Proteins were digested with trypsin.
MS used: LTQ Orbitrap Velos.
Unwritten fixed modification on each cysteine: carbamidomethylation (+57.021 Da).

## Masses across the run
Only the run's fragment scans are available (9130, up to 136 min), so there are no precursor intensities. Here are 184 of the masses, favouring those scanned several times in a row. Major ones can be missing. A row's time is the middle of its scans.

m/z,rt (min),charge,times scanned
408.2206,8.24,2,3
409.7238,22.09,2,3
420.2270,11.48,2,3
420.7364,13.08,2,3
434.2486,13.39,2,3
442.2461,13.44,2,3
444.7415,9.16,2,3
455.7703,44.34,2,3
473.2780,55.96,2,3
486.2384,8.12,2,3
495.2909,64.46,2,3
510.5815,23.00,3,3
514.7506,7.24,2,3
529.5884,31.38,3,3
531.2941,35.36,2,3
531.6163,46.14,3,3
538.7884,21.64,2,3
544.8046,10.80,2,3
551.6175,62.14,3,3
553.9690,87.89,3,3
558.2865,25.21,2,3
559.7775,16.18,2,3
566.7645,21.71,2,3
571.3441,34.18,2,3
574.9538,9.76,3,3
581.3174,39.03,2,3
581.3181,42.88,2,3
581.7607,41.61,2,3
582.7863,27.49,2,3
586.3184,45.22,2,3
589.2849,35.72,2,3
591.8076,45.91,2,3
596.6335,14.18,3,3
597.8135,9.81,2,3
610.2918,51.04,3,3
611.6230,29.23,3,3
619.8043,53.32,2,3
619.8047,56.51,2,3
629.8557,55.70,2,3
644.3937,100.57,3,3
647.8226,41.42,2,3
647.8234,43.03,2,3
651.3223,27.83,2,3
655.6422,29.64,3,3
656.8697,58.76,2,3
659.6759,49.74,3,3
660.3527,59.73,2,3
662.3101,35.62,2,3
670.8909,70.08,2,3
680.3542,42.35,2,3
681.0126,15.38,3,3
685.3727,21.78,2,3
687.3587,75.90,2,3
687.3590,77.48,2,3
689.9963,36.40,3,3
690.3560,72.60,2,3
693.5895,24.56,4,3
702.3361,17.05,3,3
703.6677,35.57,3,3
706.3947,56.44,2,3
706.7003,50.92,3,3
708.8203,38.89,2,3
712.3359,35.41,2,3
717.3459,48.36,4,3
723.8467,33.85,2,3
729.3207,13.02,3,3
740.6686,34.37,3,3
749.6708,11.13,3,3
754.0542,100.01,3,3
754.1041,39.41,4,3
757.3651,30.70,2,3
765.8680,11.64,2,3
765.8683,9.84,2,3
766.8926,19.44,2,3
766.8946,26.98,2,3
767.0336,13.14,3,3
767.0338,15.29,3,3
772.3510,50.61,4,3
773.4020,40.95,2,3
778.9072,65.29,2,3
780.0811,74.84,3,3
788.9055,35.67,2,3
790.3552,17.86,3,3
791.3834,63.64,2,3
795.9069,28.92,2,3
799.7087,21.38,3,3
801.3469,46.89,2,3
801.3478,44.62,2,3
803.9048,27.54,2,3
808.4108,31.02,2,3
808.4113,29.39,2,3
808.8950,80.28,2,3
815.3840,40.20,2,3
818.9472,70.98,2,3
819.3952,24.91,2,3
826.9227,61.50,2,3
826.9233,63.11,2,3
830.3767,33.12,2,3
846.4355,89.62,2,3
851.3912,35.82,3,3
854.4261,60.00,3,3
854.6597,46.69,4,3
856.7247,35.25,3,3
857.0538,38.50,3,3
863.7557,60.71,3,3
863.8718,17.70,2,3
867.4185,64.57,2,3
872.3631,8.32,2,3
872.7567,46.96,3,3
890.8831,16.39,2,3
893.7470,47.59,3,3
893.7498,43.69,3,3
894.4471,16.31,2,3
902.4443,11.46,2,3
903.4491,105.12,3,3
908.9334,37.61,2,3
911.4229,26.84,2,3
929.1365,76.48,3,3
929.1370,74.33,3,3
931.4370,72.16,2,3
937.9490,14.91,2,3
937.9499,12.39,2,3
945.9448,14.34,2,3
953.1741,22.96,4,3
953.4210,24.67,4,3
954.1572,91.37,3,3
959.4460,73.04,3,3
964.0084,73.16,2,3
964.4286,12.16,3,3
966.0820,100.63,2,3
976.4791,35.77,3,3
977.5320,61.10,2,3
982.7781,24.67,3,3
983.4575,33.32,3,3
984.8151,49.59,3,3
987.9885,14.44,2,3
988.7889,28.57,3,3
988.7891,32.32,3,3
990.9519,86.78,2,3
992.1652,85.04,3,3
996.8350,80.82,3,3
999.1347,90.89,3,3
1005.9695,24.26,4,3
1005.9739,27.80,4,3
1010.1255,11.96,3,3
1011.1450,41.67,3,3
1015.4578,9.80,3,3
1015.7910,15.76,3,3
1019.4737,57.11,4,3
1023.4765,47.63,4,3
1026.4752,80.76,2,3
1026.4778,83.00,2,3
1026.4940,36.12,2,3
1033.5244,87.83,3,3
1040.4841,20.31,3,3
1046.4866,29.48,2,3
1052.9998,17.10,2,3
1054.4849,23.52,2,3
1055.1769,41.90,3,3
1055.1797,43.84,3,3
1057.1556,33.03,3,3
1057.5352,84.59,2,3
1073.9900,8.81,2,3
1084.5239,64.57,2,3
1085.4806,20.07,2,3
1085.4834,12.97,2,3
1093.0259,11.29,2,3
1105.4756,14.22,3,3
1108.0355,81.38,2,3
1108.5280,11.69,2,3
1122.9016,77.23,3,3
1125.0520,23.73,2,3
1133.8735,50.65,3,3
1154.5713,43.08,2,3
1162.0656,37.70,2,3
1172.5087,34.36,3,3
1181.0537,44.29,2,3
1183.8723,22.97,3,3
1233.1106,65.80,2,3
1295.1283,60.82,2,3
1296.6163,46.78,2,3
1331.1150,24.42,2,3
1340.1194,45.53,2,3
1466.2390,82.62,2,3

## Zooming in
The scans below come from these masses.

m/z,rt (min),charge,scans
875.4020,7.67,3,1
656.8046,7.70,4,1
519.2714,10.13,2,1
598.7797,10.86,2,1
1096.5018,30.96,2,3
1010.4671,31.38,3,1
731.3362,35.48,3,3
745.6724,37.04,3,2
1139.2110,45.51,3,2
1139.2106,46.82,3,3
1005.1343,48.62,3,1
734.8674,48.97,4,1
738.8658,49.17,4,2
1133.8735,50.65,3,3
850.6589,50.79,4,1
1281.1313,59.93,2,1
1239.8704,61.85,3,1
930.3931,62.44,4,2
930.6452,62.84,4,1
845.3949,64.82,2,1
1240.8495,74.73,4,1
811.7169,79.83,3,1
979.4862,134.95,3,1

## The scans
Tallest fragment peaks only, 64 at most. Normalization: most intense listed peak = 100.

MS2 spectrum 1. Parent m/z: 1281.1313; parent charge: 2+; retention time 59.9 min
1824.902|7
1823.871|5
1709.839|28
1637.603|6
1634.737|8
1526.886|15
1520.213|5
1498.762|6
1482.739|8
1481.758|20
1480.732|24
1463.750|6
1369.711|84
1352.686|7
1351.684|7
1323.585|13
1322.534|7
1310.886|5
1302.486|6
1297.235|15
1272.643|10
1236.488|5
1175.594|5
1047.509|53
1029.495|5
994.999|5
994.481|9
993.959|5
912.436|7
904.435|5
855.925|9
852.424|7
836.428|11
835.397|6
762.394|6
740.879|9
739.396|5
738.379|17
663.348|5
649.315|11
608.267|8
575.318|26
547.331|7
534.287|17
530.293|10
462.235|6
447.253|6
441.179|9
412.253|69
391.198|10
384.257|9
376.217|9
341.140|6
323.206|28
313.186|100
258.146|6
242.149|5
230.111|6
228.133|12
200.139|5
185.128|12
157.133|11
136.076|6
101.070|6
Proposed peptides:
* AIQVYYNPDQPPKPGMIDSATQK	high, 99%
Ions assigned:
101.070 → imm. Q
136.076 → imm. Y
157.133 → a2
185.128 → b2
200.139 → int QV-CO
228.133 → int QV
230.111 → int TQ
242.149 → int IQ
258.146 → y2-NH3
313.186 → b3
323.206 → int PPK
376.217 → y3
384.257 → a4
391.198 → int QVY
412.253 → b4
447.253 → y4
534.287 → y5
575.318 → b5
649.315 → y6
663.348 → int PDQPPK
738.379 → b6
740.879 → y14-NH3^2+
762.394 → y7
835.397 → b7-NH3
852.424 → b7
912.436 → y17^2+
1029.495 → y10-H2O
1047.509 → y10
1175.594 → y11
1272.643 → y12
1351.684 → y13-H2O
1352.686 → y13-NH3
1369.711 → y13
1480.732 → y14-NH3
1709.839 → y16
1823.871 → y17

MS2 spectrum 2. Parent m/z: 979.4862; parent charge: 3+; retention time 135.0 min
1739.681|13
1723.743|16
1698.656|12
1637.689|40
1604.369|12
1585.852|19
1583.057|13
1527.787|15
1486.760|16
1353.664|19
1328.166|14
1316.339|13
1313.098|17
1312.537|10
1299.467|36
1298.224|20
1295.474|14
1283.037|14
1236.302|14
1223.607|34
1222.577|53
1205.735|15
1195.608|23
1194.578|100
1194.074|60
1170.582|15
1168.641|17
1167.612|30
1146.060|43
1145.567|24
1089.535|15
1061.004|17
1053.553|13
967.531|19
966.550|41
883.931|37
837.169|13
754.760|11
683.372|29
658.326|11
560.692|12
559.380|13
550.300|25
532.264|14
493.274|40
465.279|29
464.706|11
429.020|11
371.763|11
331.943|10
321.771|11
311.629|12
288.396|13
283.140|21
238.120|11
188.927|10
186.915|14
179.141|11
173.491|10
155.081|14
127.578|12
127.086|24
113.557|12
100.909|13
Proposed peptides:
* GPAGPIGPP[Oxidation]GPAGQP[Oxidation]GDKGEGGSP[Oxidation]GLP[Oxidation]GIAGPR	very low, 30%
Ions assigned:
127.086 → a2
155.081 → b2
283.140 → b4
465.279 → a6
493.274 → b6
550.300 → b7
683.372 → y7
883.931 → y19^2+
966.550 → y10
1053.553 → y11
1145.567 → y25^2+
1146.060 → y25^2+ 13C
1167.612 → y13
1170.582 → b14
1194.074 → y26^2+
1194.578 → y26^2+ 13C
1222.577 → y27^2+
1353.664 → y15

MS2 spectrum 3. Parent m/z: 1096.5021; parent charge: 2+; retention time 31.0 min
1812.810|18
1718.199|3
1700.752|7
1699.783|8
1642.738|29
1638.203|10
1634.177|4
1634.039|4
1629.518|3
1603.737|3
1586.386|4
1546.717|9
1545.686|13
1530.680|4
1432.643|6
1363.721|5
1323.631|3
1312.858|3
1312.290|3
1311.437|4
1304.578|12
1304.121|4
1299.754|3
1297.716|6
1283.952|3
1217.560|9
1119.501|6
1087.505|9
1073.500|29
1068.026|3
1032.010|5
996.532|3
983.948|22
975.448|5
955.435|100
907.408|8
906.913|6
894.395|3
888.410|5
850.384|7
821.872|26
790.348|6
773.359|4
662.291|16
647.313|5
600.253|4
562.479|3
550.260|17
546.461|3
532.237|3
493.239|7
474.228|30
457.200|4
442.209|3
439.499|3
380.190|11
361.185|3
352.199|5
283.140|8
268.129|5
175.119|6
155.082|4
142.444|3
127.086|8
Proposed peptides:
* GPAGPP[Oxidation]GPP[Oxidation]GASGSP[Oxidation]GLQGMP[Oxidation]GER	medium, 75%
Ions assigned:
127.086 → a2
155.082 → b2
175.119 → y1
268.129 → int GPP[Oxidation]
283.140 → b4
352.199 → a5
361.185 → y3
380.190 → b5
457.200 → y4-NH3
474.228 → y4
493.239 → b6
550.260 → b7
647.313 → b8
662.291 → y6
773.359 → y16^2+
790.348 → y7
821.872 → y17^2+
850.384 → y18^2+
888.410 → b11
906.913 → y19^2+
907.408 → y19^2+ 13C
955.435 → y20^2+
975.448 → b12
983.948 → y21^2+
1073.500 → y10
1087.505 → p-H2O^2+
1119.501 → b14
1217.560 → y12
1304.578 → y13
1432.643 → y15
1545.686 → y16
1642.738 → y17
1699.783 → y18
1700.752 → b20-H2O
1812.810 → y19

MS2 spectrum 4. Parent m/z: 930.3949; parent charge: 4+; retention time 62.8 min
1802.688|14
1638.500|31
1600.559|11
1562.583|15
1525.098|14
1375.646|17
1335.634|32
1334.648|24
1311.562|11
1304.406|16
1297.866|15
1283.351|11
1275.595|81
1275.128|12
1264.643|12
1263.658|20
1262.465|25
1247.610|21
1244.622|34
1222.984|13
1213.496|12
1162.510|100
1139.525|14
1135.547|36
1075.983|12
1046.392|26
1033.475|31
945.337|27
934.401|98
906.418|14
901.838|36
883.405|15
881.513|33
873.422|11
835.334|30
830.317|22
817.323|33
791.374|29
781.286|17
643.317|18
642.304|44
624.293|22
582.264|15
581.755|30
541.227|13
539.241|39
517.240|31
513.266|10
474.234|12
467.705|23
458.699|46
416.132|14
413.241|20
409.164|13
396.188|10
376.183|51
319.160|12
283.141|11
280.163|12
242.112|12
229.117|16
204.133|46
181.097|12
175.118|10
Proposed peptides:
* RCSETGGSVVELPTVSQEPSGPSDSETDCMYGN[Deamidated]GK	fairly high, 90%
Ions assigned:
204.133 → y2
229.117 → int VE
242.112 → int PSG
319.160 → y3
376.183 → y4
409.164 → b8-H2O^2+
458.699 → b9-H2O^2+
467.705 → b9^2+
513.266 → int PTVSQ
517.240 → b10^2+
539.241 → y5
541.227 → int PSGPSD
581.755 → b11^2+
642.304 → int PTVSQE
781.286 → y14^2+
817.323 → b8-H2O
830.317 → y7
835.334 → b8
901.838 → y17^2+
934.401 → b9
945.337 → y8
1033.475 → b10
1046.392 → y9
1162.510 → b11
1213.496 → y23-H2O^2+
1262.465 → y11
1275.595 → b12
1600.559 → y15-H2O
1802.688 → y17

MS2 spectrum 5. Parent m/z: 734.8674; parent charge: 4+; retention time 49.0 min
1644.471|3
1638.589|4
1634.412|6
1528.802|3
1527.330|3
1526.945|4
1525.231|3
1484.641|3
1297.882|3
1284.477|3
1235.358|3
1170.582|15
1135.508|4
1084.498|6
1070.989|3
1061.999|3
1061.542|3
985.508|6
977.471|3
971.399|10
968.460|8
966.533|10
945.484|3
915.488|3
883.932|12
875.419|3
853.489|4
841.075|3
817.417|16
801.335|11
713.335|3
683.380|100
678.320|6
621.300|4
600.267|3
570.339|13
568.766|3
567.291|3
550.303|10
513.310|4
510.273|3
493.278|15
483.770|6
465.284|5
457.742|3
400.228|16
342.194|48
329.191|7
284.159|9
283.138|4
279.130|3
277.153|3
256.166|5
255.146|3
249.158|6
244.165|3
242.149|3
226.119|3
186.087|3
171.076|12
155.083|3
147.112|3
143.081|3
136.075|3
Proposed peptides:
* GPAGPIGPP[Oxidation]GPAGQP[Oxidation]GDKGEGGSP[Oxidation]GLP[Oxidation]GIAGPR	medium, 70%
Ions assigned:
143.081 → int P[Oxidation]G-CO
155.083 → b2
171.076 → int P[Oxidation]G
186.087 → int GQ
226.119 → b3
242.149 → int GIA
255.146 → y2-NH3
277.153 → y6-NH3^2+
283.138 → b4
284.159 → int P[Oxidation]GL
329.191 → y3
342.194 → y7^2+
400.228 → y4
483.770 → y10^2+
493.278 → b6
513.310 → y5
550.303 → b7
570.339 → y6
683.380 → y7
817.417 → b10
853.489 → y9
875.419 → y19-NH3^2+
883.932 → y19^2+
966.533 → y10
985.508 → b12
1061.999 → b25-H2O^2+
1070.989 → b25^2+
1170.582 → b14

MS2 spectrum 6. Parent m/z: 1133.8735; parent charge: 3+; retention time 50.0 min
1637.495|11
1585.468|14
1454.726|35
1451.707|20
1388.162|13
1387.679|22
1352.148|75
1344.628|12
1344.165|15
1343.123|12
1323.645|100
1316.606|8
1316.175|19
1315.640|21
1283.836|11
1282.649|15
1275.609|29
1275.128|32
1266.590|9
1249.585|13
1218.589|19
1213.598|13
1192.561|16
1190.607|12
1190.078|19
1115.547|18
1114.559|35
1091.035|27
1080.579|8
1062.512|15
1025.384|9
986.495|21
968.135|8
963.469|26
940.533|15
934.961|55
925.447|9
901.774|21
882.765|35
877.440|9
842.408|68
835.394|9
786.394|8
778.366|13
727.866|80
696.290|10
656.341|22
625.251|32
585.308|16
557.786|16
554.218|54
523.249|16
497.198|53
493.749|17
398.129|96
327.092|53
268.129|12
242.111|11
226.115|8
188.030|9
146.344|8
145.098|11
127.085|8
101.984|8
Proposed peptides: no reliable match

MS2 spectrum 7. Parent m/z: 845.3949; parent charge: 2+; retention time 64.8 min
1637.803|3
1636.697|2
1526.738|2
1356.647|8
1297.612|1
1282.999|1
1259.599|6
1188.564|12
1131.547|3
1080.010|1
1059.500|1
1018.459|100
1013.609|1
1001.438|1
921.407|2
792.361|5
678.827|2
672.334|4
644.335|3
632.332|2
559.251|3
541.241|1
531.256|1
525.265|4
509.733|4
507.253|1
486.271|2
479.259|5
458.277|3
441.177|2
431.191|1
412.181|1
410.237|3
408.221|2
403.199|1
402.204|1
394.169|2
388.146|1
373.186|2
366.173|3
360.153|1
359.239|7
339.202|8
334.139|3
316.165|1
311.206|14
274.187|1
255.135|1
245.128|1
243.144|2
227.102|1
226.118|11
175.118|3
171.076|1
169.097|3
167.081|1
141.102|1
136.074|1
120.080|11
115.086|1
Proposed peptides:
* ADFPAGIPECGTDALR	high, 99%
Ions assigned:
120.080 → imm. F
141.102 → int PA-CO
169.097 → int PA
175.118 → y1
226.118 → int PAG
227.102 → int PE
245.128 → int FP
316.165 → int FPA
334.139 → b3
339.202 → int PAGI
359.239 → y3
360.153 → int DFP
373.186 → int FPAG
403.199 → a4
431.191 → b4
509.733 → y9^2+
531.256 → a6
541.241 → b6-H2O
559.251 → b6
632.332 → y6
644.335 → a7
672.334 → b7
678.827 → y13^2+
792.361 → y7
921.407 → y8
1001.438 → y9-NH3
1018.459 → y9
1131.547 → y10
1188.564 → y11
1259.599 → y12
1356.647 → y13

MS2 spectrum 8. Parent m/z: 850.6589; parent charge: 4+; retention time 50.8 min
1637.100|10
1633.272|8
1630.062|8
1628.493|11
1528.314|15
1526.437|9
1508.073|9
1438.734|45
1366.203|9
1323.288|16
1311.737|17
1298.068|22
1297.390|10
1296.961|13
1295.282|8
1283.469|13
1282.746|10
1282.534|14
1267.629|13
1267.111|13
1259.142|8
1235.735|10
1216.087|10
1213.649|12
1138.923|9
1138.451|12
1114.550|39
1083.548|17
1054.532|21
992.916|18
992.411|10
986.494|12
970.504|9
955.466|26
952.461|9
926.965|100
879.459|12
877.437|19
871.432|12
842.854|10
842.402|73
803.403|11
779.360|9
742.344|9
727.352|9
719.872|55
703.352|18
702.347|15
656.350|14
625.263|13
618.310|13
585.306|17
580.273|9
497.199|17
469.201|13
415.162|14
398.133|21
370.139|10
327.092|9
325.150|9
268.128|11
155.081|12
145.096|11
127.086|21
Proposed peptides: not identified

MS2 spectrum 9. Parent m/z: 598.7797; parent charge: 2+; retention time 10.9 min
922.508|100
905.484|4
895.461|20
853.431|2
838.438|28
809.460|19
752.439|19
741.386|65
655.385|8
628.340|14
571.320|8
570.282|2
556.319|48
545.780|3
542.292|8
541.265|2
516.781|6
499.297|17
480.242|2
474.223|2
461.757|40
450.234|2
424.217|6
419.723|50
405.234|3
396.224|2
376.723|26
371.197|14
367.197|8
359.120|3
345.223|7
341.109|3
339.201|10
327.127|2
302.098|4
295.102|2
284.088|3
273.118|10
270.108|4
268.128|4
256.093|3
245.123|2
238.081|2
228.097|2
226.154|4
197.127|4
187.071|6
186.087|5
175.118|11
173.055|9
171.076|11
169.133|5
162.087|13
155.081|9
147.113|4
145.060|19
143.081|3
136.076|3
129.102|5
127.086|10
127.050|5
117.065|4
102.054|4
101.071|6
Proposed peptides:
* GDEGPP[Oxidation]GPEGLR	fairly high, 90%
Ions assigned:
102.054 → imm. E
145.060 → a2
173.055 → b2
175.118 → y1
268.128 → int GPP[Oxidation]
284.088 → b3-H2O
302.098 → b3
341.109 → b4-H2O
345.223 → y3
359.120 → b4
371.197 → y7^2+
419.723 → y8^2+
571.320 → y5
628.340 → y6
741.386 → y7
838.438 → y8
895.461 → y9

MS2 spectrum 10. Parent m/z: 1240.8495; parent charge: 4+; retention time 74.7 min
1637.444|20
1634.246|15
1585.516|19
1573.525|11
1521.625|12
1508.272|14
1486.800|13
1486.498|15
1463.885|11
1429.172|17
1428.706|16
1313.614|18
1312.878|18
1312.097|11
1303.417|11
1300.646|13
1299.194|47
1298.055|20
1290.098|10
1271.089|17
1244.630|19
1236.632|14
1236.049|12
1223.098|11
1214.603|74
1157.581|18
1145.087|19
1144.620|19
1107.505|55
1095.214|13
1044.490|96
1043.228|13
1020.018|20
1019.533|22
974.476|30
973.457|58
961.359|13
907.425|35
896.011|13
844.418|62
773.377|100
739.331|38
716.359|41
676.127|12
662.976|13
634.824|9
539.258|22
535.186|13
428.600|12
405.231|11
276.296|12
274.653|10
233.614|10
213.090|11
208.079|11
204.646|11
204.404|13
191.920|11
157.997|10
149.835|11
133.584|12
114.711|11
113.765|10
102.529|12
Proposed peptides: no peptide assigned

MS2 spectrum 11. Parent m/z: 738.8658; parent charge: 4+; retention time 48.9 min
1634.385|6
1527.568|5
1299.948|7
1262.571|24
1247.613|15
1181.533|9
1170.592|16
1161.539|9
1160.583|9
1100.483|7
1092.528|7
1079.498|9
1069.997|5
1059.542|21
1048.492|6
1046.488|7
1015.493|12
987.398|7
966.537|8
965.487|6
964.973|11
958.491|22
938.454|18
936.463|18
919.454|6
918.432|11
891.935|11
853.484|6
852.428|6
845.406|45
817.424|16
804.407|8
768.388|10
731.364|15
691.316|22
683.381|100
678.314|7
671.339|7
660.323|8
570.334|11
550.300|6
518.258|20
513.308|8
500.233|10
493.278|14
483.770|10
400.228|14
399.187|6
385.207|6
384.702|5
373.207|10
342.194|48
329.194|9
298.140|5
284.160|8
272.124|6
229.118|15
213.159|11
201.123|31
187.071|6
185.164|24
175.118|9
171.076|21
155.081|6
Proposed peptides:
* GPAGPIGPP[Oxidation]GP[Oxidation]AGQP[Oxidation]GDKGEGGSP[Oxidation]GLP[Oxidation]GIAGPR	very low, 20%
* GPAGPIGP[Oxidation]P[Oxidation]GPAGQP[Oxidation]GDKGEGGSP[Oxidation]GLP[Oxidation]GIAGPR	very low, 10%
The doubt is over which residue is modified.
Ions assigned (first sequence):
155.081 → b2
175.118 → y1
284.160 → int P[Oxidation]GL
329.194 → y3
342.194 → y7^2+
400.228 → y4
483.770 → y10^2+
493.278 → b6
513.308 → y5
550.300 → b7
570.334 → y6
683.381 → y7
817.424 → b10
853.484 → y9
966.537 → y10
1069.997 → b25-H2O^2+

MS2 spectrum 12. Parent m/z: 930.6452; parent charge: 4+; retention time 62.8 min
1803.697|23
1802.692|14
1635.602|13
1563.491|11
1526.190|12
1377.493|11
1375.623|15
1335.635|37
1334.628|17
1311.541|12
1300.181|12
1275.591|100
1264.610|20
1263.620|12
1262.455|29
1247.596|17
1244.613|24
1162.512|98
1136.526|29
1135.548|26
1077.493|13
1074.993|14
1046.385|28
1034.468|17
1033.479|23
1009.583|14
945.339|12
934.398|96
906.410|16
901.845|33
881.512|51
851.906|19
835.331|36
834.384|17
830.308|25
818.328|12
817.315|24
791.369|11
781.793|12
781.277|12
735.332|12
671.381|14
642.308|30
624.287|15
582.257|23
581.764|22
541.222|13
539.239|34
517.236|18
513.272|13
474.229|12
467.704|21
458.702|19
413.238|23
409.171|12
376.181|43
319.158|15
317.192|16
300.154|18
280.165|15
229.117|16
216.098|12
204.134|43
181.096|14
Proposed peptides:
* RCSETGGSVVELPTVSQEPSGPSDSETDCMYGN[Deamidated]GK with an M+1 precursor	fairly high, 90%
Ions assigned:
204.134 → y2
216.098 → int SQ
229.117 → int VE
319.158 → y3
376.181 → y4
409.171 → b8-H2O^2+
458.702 → b9-H2O^2+
467.704 → b9^2+
517.236 → b10^2+
539.239 → y5
541.222 → int PSGPSD
581.764 → b11^2+
642.308 → int PTVSQE
781.277 → y14^2+
817.315 → b8-H2O
830.308 → y7
835.331 → b8
901.845 → y17^2+
906.410 → a9
934.398 → b9
945.339 → y8
1033.479 → b10
1046.385 → y9
1162.512 → b11
1247.596 → a12
1262.455 → y11
1275.591 → b12
1377.493 → y12
1802.692 → y17
1803.697 → y17 13C

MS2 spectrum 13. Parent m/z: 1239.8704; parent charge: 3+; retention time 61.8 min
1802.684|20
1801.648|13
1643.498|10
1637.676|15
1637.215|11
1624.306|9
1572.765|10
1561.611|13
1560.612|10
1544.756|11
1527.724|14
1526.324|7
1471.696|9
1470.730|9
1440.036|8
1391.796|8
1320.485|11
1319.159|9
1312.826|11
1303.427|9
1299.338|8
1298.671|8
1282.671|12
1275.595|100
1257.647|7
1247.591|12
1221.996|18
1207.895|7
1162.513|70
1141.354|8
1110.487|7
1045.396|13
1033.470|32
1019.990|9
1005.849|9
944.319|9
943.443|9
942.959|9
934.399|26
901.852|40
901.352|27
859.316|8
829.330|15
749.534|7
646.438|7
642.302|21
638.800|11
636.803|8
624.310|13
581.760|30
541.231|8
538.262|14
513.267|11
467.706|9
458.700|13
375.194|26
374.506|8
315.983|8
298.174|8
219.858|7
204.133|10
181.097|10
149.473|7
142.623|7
Against scan 4, this peptide measures about 0.96 Da lighter. Shared peaks include scan 4's b9, b9^2+, b10, b11, b11^2+, b12 and y2. Moved by the same mass, divided by the ion's charge: that scan's y17^2+ to 901.352.
Proposed peptides:
* RCSETGGSVVELPTVSQEPSGPSDSETDCMYGNGK	fairly high, 90%
Ions assigned:
204.133 → y2
298.174 → int PTV
375.194 → y4
458.700 → b9-H2O^2+
467.706 → b9^2+
513.267 → int PTVSQ
538.262 → y5
581.760 → b11^2+
829.330 → y7
901.352 → y17^2+
901.852 → y17^2+ 13C
934.399 → b9
1033.470 → b10
1045.396 → y9
1162.513 → b11
1221.996 → y23^2+
1275.595 → b12
1560.612 → y14
1561.611 → y14 13C
1572.765 → b15

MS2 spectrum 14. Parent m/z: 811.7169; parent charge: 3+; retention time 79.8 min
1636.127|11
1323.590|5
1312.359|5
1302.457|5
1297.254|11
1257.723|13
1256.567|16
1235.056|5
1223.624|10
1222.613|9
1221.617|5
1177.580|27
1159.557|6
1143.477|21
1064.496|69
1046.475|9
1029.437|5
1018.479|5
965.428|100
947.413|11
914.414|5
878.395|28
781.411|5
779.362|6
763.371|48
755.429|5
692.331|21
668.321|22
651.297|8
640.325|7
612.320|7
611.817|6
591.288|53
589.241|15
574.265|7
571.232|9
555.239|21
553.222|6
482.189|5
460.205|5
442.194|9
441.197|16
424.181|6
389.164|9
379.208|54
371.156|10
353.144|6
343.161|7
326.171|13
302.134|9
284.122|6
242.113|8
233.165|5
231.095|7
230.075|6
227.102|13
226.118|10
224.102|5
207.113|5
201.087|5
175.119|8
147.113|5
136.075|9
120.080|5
Proposed peptides:
* ASTEAEPEVDNLLVSDATPDGFR	high, 99%
Ions assigned:
120.080 → imm. F
175.119 → y1
201.087 → int EA
227.102 → int EP
230.075 → int DN
231.095 → int TE
242.113 → b3-H2O
284.122 → int TEA-H2O
302.134 → int TEA
326.171 → int PEV
343.161 → int DNL
371.156 → b4-H2O
379.208 → y3
389.164 → b4
441.197 → int PEVD
442.194 → b5-H2O
460.205 → b5
555.239 → int PEVDN
571.232 → b6-H2O
574.265 → y5-NH3
589.241 → b6
591.288 → y5
668.321 → int PEVDNL
692.331 → y6
763.371 → y7
878.395 → y8
914.414 → b9
947.413 → y9-H2O
965.428 → y9
1029.437 → b10
1046.475 → y10-H2O
1064.496 → y10
1143.477 → b11
1159.557 → y11-H2O
1177.580 → y11
1256.567 → b12

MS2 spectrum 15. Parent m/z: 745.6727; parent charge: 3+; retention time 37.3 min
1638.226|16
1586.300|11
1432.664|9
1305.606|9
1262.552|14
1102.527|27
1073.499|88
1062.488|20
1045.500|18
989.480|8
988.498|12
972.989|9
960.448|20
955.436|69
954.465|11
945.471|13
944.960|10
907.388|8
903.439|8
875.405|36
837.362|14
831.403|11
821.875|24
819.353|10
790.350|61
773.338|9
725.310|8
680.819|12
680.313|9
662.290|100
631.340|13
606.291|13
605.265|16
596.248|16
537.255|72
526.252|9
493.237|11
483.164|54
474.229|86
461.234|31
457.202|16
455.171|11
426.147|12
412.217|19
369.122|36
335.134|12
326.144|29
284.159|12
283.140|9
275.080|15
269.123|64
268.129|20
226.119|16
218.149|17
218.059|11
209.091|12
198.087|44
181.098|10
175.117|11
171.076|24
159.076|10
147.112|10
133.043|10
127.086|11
Proposed peptides:
* GAAGPDGPP[Oxidation]GAQGP[Oxidation]P[Oxidation]GLQGMP[Oxidation]GER	very low, 10%
* GAAGP[Oxidation]DGPP[Oxidation]GAQGPP[Oxidation]GLQGMP[Oxidation]GER	very low, 10%
* GAAGPDGP[Oxidation]P[Oxidation]GAQGPP[Oxidation]GLQGMP[Oxidation]GER	very low, 10%
The doubt is over which residue is modified.
Ions assigned (first sequence):
175.117 → y1
181.098 → y3^2+
226.119 → int AGP
268.129 → int GPP[Oxidation]
284.159 → int P[Oxidation]GL
412.217 → int P[Oxidation]GLQ
457.202 → y4-NH3
474.229 → y4
537.255 → y10^2+
605.265 → y5
662.290 → y6
773.338 → y7-NH3
790.350 → y7
875.405 → y18-NH3^2+
903.439 → y8
960.448 → y9
1073.499 → y10

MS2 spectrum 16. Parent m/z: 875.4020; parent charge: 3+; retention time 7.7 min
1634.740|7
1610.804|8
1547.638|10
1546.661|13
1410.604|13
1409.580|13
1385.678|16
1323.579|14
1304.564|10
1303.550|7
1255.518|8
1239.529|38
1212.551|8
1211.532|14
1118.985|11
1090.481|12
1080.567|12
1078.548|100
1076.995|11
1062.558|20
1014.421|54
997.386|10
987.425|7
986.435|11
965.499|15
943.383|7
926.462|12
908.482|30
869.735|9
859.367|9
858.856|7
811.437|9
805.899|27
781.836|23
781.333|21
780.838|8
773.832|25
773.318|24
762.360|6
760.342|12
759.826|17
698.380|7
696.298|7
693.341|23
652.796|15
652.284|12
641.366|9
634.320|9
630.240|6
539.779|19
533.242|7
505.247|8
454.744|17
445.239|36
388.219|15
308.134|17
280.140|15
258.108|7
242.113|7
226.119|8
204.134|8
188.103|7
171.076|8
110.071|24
Proposed peptides:
* GDRGENGSP[Oxidation]GAPGAP[Oxidation]GHP[Oxidation]GPP[Oxidation]GPVGPSGK	medium, 70%
Ions assigned:
110.071 → imm. H
171.076 → int P[Oxidation]G
204.134 → y2
226.119 → int GAP
242.113 → int P[Oxidation]GA
258.108 → int GSP[Oxidation]
308.134 → int P[Oxidation]GH
388.219 → y4
445.239 → y5
454.744 → y10^2+
533.242 → int PGAP[Oxidation]GH
539.779 → y12^2+
641.366 → y7
693.341 → y15^2+
696.298 → b16-H2O^2+
698.380 → y8
773.318 → b8
773.832 → b17^2+
805.899 → y18^2+
811.437 → y9
858.856 → b19^2+
869.735 → p-NH3^3+
908.482 → y10
943.383 → b10
965.499 → y11
997.386 → b11-NH3
1014.421 → b11
1078.548 → y12
1090.481 → b24^2+
1118.985 → b25^2+
1211.532 → a14
1239.529 → b14
1385.678 → y15
1546.661 → b17
1610.804 → y18

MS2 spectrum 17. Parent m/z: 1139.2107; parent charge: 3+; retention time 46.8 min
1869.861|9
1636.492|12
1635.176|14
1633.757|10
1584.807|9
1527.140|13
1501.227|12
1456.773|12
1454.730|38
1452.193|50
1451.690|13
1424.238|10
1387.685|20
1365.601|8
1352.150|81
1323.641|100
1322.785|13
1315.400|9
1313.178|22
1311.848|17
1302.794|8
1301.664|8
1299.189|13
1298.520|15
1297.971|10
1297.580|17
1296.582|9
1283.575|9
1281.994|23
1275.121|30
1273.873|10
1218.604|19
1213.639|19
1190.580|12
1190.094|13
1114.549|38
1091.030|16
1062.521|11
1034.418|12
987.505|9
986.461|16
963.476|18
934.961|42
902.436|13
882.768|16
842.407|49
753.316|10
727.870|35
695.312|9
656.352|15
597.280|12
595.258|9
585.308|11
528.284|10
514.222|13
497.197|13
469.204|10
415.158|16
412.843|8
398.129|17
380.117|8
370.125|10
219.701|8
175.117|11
Proposed peptides: not identified

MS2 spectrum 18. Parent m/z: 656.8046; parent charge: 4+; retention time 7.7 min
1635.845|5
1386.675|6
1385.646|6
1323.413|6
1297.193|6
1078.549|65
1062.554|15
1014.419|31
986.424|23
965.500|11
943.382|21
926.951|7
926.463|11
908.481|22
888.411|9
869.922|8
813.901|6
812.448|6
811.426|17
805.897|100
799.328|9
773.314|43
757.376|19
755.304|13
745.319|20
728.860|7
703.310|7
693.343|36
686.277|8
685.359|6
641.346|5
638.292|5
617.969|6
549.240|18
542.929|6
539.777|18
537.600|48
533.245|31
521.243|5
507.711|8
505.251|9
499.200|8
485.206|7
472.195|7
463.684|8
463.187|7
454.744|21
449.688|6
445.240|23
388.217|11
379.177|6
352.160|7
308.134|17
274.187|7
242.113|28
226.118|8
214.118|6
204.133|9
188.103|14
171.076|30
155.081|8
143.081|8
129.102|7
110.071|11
Proposed peptides:
* GDRGENGSP[Oxidation]GAPGAP[Oxidation]GHP[Oxidation]GPP[Oxidation]GPVGPSGK	medium, 70%
Ions assigned:
110.071 → imm. H
129.102 → y1-H2O
143.081 → int P[Oxidation]G-CO
155.081 → int PG
171.076 → int P[Oxidation]G
204.133 → y2
214.118 → y5-H2O^2+
226.118 → int GAP
242.113 → int P[Oxidation]GA
308.134 → int P[Oxidation]GH
388.217 → y4
445.240 → y5
454.744 → y10^2+
463.187 → b10-H2O^2+
463.684 → b10-NH3^2+
472.195 → b10^2+
499.200 → b11-NH3^2+
505.251 → y17^3+
507.711 → b11^2+
533.245 → int PGAP[Oxidation]GH
537.600 → y18^3+
539.777 → y12^2+
617.969 → y21^3+
686.277 → b7
693.343 → y15^2+
728.860 → y16^2+
745.319 → a8
755.304 → b8-H2O
757.376 → y17^2+
773.314 → b8
805.897 → y18^2+
811.426 → y9
869.922 → y20^2+
908.481 → y10
943.382 → b10
965.500 → y11
986.424 → a11
1014.419 → b11
1078.549 → y12

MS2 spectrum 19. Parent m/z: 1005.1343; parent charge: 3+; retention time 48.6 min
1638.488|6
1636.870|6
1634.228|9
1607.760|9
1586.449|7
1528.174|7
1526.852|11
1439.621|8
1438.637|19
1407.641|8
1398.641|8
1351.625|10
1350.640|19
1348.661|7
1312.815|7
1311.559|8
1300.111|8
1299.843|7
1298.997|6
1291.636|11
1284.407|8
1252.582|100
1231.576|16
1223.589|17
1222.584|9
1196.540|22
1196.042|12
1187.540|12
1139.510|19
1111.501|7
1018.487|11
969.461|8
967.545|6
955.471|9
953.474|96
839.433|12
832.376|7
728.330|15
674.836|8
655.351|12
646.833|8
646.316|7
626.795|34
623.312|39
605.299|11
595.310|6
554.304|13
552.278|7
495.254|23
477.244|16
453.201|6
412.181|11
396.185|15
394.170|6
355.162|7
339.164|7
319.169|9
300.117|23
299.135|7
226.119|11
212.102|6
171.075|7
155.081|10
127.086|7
Proposed peptides:
* GPP[Oxidation]GAVGAP[Oxidation]GPQGFQGPAGEP[Oxidation]GEP[Oxidation]GQTGPAGPR	very low, 35%
Ions assigned:
127.086 → a2
155.081 → b2
171.075 → int P[Oxidation]G
226.119 → int PQ
299.135 → int P[Oxidation]GQ
300.117 → int GEP[Oxidation]
319.169 → y7-H2O^2+
339.164 → int PP[Oxidation]GA
355.162 → int PAGE
396.185 → b5
477.244 → y10^2+
495.254 → b6
552.278 → b7
554.304 → y6
605.299 → b8-H2O
623.312 → b8
626.795 → y13^2+
655.351 → y7
832.376 → y18^2+
953.474 → y10
1018.487 → b12
1139.510 → y24^2+
1187.540 → y25-NH3^2+
1196.042 → y25^2+
1196.540 → y25^2+ 13C
1222.584 → b14
1231.576 → y26^2+
1252.582 → y13
1350.640 → b15
1407.641 → b16
1438.637 → y15

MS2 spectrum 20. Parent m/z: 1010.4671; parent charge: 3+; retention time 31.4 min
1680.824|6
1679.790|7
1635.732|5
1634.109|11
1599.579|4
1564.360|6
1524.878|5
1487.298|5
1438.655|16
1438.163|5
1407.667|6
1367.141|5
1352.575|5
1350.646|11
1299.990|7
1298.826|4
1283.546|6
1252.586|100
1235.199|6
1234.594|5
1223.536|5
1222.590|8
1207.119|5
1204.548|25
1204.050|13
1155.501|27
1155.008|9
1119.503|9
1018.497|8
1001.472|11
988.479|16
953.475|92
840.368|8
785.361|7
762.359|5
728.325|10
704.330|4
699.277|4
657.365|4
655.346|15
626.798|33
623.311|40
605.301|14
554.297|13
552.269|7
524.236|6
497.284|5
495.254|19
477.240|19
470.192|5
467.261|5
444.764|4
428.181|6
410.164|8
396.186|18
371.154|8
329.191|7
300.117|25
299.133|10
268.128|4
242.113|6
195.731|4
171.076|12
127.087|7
Proposed peptides:
* GPP[Oxidation]GAVGAP[Oxidation]GPQGFQGP[Oxidation]AGEP[Oxidation]GEP[Oxidation]GQTGPAGPR	low, 55%
* GPP[Oxidation]GAVGAPGP[Oxidation]QGFQGP[Oxidation]AGEP[Oxidation]GEP[Oxidation]GQTGPAGPR	very low, 10%
* GP[Oxidation]PGAVGAP[Oxidation]GPQGFQGP[Oxidation]AGEP[Oxidation]GEP[Oxidation]GQTGPAGPR	very low, 10%
The doubt is over which residue is modified.
Ions assigned (first sequence):
127.087 → a2
171.076 → int P[Oxidation]G
242.113 → int P[Oxidation]GA
268.128 → b3
299.133 → int QGP[Oxidation]
300.117 → int GEP[Oxidation]
329.191 → y3
371.154 → int P[Oxidation]AGE
396.186 → b5
467.261 → a6
477.240 → y10^2+
495.254 → b6
497.284 → y5
552.269 → b7
554.297 → y6
605.301 → b8-H2O
623.311 → b8
626.798 → y13^2+
655.346 → y7
953.475 → y10
1001.472 → b12-NH3
1018.497 → b12
1204.050 → y25^2+
1204.548 → y25^2+ 13C
1222.590 → b14
1234.594 → y13-H2O
1252.586 → y13
1350.646 → b15
1407.667 → b16
1438.163 → y31^2+
1438.655 → y15
1679.790 → y18

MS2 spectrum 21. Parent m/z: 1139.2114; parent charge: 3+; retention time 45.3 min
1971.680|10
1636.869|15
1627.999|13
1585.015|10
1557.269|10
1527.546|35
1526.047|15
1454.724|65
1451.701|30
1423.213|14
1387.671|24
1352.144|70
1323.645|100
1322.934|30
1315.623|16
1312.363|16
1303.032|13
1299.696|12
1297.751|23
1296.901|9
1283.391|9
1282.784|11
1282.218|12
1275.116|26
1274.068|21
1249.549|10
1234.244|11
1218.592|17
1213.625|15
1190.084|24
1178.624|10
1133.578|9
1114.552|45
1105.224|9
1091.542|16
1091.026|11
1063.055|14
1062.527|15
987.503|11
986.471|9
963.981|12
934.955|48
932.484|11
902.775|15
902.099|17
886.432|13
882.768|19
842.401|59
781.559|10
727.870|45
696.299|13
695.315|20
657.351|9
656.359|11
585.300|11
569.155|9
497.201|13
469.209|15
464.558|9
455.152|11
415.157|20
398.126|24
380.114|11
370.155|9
Proposed peptides: no reliable match

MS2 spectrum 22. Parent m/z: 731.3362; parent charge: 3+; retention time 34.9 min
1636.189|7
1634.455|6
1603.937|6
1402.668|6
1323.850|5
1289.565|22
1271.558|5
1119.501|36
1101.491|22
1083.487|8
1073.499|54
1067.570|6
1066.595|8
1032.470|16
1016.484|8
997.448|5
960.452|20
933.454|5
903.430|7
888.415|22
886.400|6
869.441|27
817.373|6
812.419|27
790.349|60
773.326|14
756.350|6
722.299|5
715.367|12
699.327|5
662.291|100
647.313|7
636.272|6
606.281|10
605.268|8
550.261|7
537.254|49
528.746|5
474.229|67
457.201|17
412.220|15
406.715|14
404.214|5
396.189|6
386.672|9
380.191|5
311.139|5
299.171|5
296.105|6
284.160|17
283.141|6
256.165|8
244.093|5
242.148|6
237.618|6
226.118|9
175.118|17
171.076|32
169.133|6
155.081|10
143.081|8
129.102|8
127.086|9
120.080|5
Proposed peptides:
* GPAGPP[Oxidation]GPP[Oxidation]GASGSP[Oxidation]GLQGMP[Oxidation]GER	medium, 70%
Ions assigned:
127.086 → a2
143.081 → int P[Oxidation]G-CO
155.081 → b2
171.076 → int P[Oxidation]G
175.118 → y1
226.118 → b3
237.618 → y4^2+
242.148 → int LQ
283.141 → b4
284.160 → int P[Oxidation]GL
299.171 → int GLQ
380.191 → b5
386.672 → y7-H2O^2+
412.220 → int P[Oxidation]GLQ
457.201 → y4-NH3
474.229 → y4
528.746 → y10-NH3^2+
537.254 → y10^2+
550.261 → b7
605.268 → y5
647.313 → b8
662.291 → y6
773.326 → y7-NH3
790.349 → y7
817.373 → b10
886.400 → y8-NH3
888.415 → b11
903.430 → y8
960.452 → y9
1032.470 → b13
1073.499 → y10
1101.491 → b14-H2O
1119.501 → b14
1271.558 → b16-H2O
1289.565 → b16

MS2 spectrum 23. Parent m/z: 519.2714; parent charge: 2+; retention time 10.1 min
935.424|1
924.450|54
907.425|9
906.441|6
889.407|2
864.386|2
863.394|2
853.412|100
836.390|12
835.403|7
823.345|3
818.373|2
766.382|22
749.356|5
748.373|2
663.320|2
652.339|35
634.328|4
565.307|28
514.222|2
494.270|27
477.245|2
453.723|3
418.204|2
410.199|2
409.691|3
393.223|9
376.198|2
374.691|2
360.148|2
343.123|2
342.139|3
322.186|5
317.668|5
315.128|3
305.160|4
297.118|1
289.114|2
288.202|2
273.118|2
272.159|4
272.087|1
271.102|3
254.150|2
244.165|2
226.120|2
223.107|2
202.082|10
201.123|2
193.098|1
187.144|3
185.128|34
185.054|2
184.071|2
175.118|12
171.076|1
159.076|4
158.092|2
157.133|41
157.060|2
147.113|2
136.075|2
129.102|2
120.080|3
Proposed peptides:
* IASNSATAFR	high, 99%
Ions assigned:
120.080 → imm. F
157.133 → a2
158.092 → y1-NH3
159.076 → int AS
175.118 → y1
184.071 → int SN-H2O
185.128 → b2
202.082 → int SN
244.165 → a3
254.150 → b3-H2O
271.102 → int SNS-H2O
272.159 → b3
273.118 → int ASN
289.114 → int SNS
305.160 → y2-NH3
317.668 → y6-H2O^2+
322.186 → y2
360.148 → int ASNS
374.691 → y7-H2O^2+
376.198 → y3-NH3
393.223 → y3
418.204 → y8-H2O^2+
453.723 → y9-H2O^2+
477.245 → y4-NH3
494.270 → y4
565.307 → y5
634.328 → y6-H2O
652.339 → y6
748.373 → y7-H2O
749.356 → y7-NH3
766.382 → y7
835.403 → y8-H2O
836.390 → y8-NH3
853.412 → y8
906.441 → y9-H2O
907.425 → y9-NH3
924.450 → y9

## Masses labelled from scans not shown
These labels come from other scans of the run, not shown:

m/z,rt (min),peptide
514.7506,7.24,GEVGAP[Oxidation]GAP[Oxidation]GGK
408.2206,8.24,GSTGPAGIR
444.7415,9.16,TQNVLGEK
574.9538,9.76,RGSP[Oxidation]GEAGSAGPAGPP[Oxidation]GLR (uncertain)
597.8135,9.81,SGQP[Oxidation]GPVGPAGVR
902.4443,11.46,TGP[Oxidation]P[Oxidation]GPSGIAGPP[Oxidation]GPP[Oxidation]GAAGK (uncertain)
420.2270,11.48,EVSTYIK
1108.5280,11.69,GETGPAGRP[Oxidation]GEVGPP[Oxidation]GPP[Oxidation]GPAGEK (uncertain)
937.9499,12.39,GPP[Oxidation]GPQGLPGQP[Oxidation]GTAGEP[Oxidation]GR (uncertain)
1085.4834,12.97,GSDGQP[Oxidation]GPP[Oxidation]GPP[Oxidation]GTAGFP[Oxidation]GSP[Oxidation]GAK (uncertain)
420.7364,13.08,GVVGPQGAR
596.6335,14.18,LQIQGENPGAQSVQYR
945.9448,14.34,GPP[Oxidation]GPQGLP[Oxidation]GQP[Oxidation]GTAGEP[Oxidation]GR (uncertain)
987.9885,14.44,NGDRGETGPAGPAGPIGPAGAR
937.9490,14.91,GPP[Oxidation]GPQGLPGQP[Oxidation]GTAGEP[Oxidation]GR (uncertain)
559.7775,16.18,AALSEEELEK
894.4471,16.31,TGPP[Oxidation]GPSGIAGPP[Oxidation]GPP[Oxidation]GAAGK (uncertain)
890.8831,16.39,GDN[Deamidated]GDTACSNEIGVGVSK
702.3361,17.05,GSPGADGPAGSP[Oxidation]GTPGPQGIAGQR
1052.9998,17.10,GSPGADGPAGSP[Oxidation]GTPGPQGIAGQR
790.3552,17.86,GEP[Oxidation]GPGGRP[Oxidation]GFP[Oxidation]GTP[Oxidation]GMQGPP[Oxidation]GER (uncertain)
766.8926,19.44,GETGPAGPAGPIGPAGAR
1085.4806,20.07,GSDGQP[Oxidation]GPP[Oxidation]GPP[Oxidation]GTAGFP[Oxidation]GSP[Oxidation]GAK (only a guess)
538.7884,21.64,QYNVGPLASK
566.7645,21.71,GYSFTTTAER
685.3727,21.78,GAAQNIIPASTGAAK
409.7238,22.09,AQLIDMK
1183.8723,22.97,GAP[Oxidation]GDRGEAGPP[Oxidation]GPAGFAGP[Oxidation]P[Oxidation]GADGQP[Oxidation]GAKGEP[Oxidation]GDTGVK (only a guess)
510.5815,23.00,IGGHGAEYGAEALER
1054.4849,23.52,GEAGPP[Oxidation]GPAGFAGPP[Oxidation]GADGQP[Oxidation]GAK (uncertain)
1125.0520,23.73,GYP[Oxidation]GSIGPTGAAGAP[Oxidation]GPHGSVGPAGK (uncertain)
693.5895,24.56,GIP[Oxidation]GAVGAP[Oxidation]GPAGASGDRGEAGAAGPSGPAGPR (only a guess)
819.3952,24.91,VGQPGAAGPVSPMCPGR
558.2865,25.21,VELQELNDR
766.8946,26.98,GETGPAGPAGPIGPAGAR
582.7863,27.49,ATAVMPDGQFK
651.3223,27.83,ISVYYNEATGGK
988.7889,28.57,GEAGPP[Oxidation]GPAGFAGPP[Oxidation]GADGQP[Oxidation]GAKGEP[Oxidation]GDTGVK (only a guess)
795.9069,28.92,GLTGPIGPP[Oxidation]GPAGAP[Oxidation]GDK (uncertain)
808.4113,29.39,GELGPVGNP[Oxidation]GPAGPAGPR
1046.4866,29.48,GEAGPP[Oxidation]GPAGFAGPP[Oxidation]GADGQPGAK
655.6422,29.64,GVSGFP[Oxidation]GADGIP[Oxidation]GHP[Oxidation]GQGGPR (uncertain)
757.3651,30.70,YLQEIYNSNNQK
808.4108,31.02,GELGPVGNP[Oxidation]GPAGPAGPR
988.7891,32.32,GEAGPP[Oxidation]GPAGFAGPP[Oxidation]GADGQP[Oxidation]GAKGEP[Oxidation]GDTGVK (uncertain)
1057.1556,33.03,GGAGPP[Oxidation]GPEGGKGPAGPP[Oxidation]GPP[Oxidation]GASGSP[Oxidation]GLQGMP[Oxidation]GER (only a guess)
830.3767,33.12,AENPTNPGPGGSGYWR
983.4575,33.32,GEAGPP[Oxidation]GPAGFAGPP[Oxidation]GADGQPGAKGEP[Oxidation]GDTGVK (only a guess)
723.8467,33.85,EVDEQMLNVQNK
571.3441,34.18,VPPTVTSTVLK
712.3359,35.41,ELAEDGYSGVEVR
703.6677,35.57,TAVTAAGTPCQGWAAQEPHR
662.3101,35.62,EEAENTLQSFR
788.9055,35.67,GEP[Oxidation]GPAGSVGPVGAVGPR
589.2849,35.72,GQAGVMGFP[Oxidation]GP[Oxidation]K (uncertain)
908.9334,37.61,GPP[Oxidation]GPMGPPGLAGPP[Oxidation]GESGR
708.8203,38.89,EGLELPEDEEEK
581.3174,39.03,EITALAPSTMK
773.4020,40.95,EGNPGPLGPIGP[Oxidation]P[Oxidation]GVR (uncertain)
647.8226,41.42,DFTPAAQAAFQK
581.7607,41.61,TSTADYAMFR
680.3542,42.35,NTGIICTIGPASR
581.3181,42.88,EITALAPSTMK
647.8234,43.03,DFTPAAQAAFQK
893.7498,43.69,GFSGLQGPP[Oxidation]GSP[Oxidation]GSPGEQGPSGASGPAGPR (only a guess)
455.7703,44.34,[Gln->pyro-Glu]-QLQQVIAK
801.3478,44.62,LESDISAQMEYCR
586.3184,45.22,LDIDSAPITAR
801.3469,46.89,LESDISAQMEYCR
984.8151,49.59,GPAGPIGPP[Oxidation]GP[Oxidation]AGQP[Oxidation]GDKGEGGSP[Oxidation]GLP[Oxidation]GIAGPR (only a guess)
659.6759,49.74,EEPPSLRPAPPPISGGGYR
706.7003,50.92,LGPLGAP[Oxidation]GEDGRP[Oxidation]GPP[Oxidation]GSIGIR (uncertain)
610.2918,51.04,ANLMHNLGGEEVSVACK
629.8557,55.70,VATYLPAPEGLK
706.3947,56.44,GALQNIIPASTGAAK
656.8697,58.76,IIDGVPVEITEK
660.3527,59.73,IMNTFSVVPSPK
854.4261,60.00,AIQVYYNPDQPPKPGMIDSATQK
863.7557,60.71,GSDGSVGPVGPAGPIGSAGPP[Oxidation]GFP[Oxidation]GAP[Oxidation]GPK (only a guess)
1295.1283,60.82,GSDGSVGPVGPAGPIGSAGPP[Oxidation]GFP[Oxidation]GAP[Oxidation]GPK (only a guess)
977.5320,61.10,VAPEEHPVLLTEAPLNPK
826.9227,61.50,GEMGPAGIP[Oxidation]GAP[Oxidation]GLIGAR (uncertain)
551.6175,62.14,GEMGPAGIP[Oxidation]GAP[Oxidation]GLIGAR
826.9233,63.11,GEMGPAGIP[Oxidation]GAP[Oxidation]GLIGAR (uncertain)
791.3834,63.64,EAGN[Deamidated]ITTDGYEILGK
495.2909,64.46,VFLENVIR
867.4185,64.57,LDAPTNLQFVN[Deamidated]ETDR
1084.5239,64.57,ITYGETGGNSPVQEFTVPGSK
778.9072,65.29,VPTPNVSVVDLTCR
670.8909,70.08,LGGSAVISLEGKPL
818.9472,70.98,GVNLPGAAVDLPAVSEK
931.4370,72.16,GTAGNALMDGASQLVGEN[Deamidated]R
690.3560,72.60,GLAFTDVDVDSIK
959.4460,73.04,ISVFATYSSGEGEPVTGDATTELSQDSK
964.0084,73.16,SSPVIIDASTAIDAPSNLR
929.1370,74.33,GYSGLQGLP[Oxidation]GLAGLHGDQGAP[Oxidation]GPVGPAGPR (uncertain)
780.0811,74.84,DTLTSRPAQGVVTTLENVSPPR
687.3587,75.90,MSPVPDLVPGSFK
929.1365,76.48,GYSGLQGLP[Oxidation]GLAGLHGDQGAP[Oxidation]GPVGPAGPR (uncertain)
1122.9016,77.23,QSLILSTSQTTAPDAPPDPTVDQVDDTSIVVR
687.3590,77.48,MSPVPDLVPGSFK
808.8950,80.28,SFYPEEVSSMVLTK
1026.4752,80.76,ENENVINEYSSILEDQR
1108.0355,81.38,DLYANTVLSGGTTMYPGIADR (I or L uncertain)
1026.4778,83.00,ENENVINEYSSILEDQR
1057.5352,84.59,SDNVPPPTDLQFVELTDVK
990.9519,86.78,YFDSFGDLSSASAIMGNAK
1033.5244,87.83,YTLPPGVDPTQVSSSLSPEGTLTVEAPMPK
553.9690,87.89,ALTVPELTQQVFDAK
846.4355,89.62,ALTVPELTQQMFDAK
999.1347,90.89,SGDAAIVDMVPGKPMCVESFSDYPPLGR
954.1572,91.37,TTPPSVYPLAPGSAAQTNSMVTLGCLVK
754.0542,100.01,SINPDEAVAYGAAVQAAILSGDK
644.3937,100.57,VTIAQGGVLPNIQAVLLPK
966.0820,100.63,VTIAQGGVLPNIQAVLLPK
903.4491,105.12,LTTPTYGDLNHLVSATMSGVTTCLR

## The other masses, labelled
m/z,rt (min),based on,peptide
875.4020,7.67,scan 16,GDRGENGSP[Oxidation]GAPGAP[Oxidation]GHP[Oxidation]GPP[Oxidation]GPVGPSGK (uncertain)
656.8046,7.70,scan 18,GDRGENGSP[Oxidation]GAPGAP[Oxidation]GHP[Oxidation]GPP[Oxidation]GPVGPSGK (uncertain)
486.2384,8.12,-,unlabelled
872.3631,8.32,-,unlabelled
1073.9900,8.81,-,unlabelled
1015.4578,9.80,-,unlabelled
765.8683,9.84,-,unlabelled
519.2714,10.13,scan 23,IASNSATAFR
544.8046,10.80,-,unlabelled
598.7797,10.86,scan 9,GDEGPP[Oxidation]GPEGLR
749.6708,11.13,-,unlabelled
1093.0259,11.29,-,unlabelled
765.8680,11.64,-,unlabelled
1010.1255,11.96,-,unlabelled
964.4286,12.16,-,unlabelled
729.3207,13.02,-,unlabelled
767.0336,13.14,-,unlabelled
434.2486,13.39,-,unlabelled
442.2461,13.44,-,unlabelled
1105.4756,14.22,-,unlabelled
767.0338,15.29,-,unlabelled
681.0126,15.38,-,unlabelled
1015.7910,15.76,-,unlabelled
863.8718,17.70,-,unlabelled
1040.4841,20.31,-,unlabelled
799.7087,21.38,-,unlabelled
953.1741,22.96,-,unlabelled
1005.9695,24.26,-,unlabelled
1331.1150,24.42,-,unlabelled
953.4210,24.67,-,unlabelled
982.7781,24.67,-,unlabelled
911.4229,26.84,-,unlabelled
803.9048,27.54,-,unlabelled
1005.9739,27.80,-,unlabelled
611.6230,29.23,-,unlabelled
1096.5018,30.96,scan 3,GPAGPP[Oxidation]GPP[Oxidation]GASGSP[Oxidation]GLQGMP[Oxidation]GER (uncertain)
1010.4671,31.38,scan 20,GPP[Oxidation]GAVGAP[Oxidation]GPQGFQGP[Oxidation]AGEP[Oxidation]GEP[Oxidation]GQTGPAGPR (uncertain)
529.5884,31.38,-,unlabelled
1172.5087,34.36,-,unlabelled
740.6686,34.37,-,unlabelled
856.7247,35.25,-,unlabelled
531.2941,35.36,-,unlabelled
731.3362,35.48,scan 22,GPAGPP[Oxidation]GPP[Oxidation]GASGSP[Oxidation]GLQGMP[Oxidation]GER (uncertain)
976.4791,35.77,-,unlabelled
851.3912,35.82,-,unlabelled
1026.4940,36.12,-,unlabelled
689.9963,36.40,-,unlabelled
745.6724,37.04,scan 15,GAAGPDGPP[Oxidation]GAQGP[Oxidation]P[Oxidation]GLQGMP[Oxidation]GER (only a guess)
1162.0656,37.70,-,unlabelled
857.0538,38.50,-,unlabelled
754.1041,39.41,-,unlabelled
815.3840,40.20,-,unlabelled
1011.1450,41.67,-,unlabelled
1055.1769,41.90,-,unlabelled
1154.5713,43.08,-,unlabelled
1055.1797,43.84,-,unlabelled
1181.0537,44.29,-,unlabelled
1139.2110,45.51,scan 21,unlabelled
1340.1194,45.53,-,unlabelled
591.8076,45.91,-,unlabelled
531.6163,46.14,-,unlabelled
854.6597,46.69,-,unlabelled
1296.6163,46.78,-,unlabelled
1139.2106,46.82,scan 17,unlabelled
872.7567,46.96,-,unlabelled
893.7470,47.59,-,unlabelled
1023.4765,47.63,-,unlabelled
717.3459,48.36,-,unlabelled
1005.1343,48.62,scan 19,GPP[Oxidation]GAVGAP[Oxidation]GPQGFQGPAGEP[Oxidation]GEP[Oxidation]GQTGPAGPR (only a guess)
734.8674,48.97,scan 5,GPAGPIGPP[Oxidation]GPAGQP[Oxidation]GDKGEGGSP[Oxidation]GLP[Oxidation]GIAGPR (uncertain)
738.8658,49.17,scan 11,GPAGPIGPP[Oxidation]GP[Oxidation]AGQP[Oxidation]GDKGEGGSP[Oxidation]GLP[Oxidation]GIAGPR (only a guess)
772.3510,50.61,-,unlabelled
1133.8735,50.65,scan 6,unlabelled
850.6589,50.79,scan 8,unlabelled
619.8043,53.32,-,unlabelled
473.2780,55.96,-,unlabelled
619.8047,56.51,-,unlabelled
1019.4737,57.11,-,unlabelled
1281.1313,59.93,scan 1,AIQVYYNPDQPPKPGMIDSATQK
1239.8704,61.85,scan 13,RCSETGGSVVELPTVSQEPSGPSDSETDCMYGNGK
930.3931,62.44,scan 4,RCSETGGSVVELPTVSQEPSGPSDSETDCMYGN[Deamidated]GK
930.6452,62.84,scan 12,RCSETGGSVVELPTVSQEPSGPSDSETDCMYGN[Deamidated]GK with an M+1 precursor
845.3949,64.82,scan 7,ADFPAGIPECGTDALR
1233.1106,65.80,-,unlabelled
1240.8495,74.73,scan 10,unlabelled
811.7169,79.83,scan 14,ASTEAEPEVDNLLVSDATPDGFR
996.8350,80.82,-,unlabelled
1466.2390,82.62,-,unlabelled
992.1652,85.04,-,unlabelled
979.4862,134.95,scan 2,GPAGPIGPP[Oxidation]GPAGQP[Oxidation]GDKGEGGSP[Oxidation]GLP[Oxidation]GIAGPR (only a guess)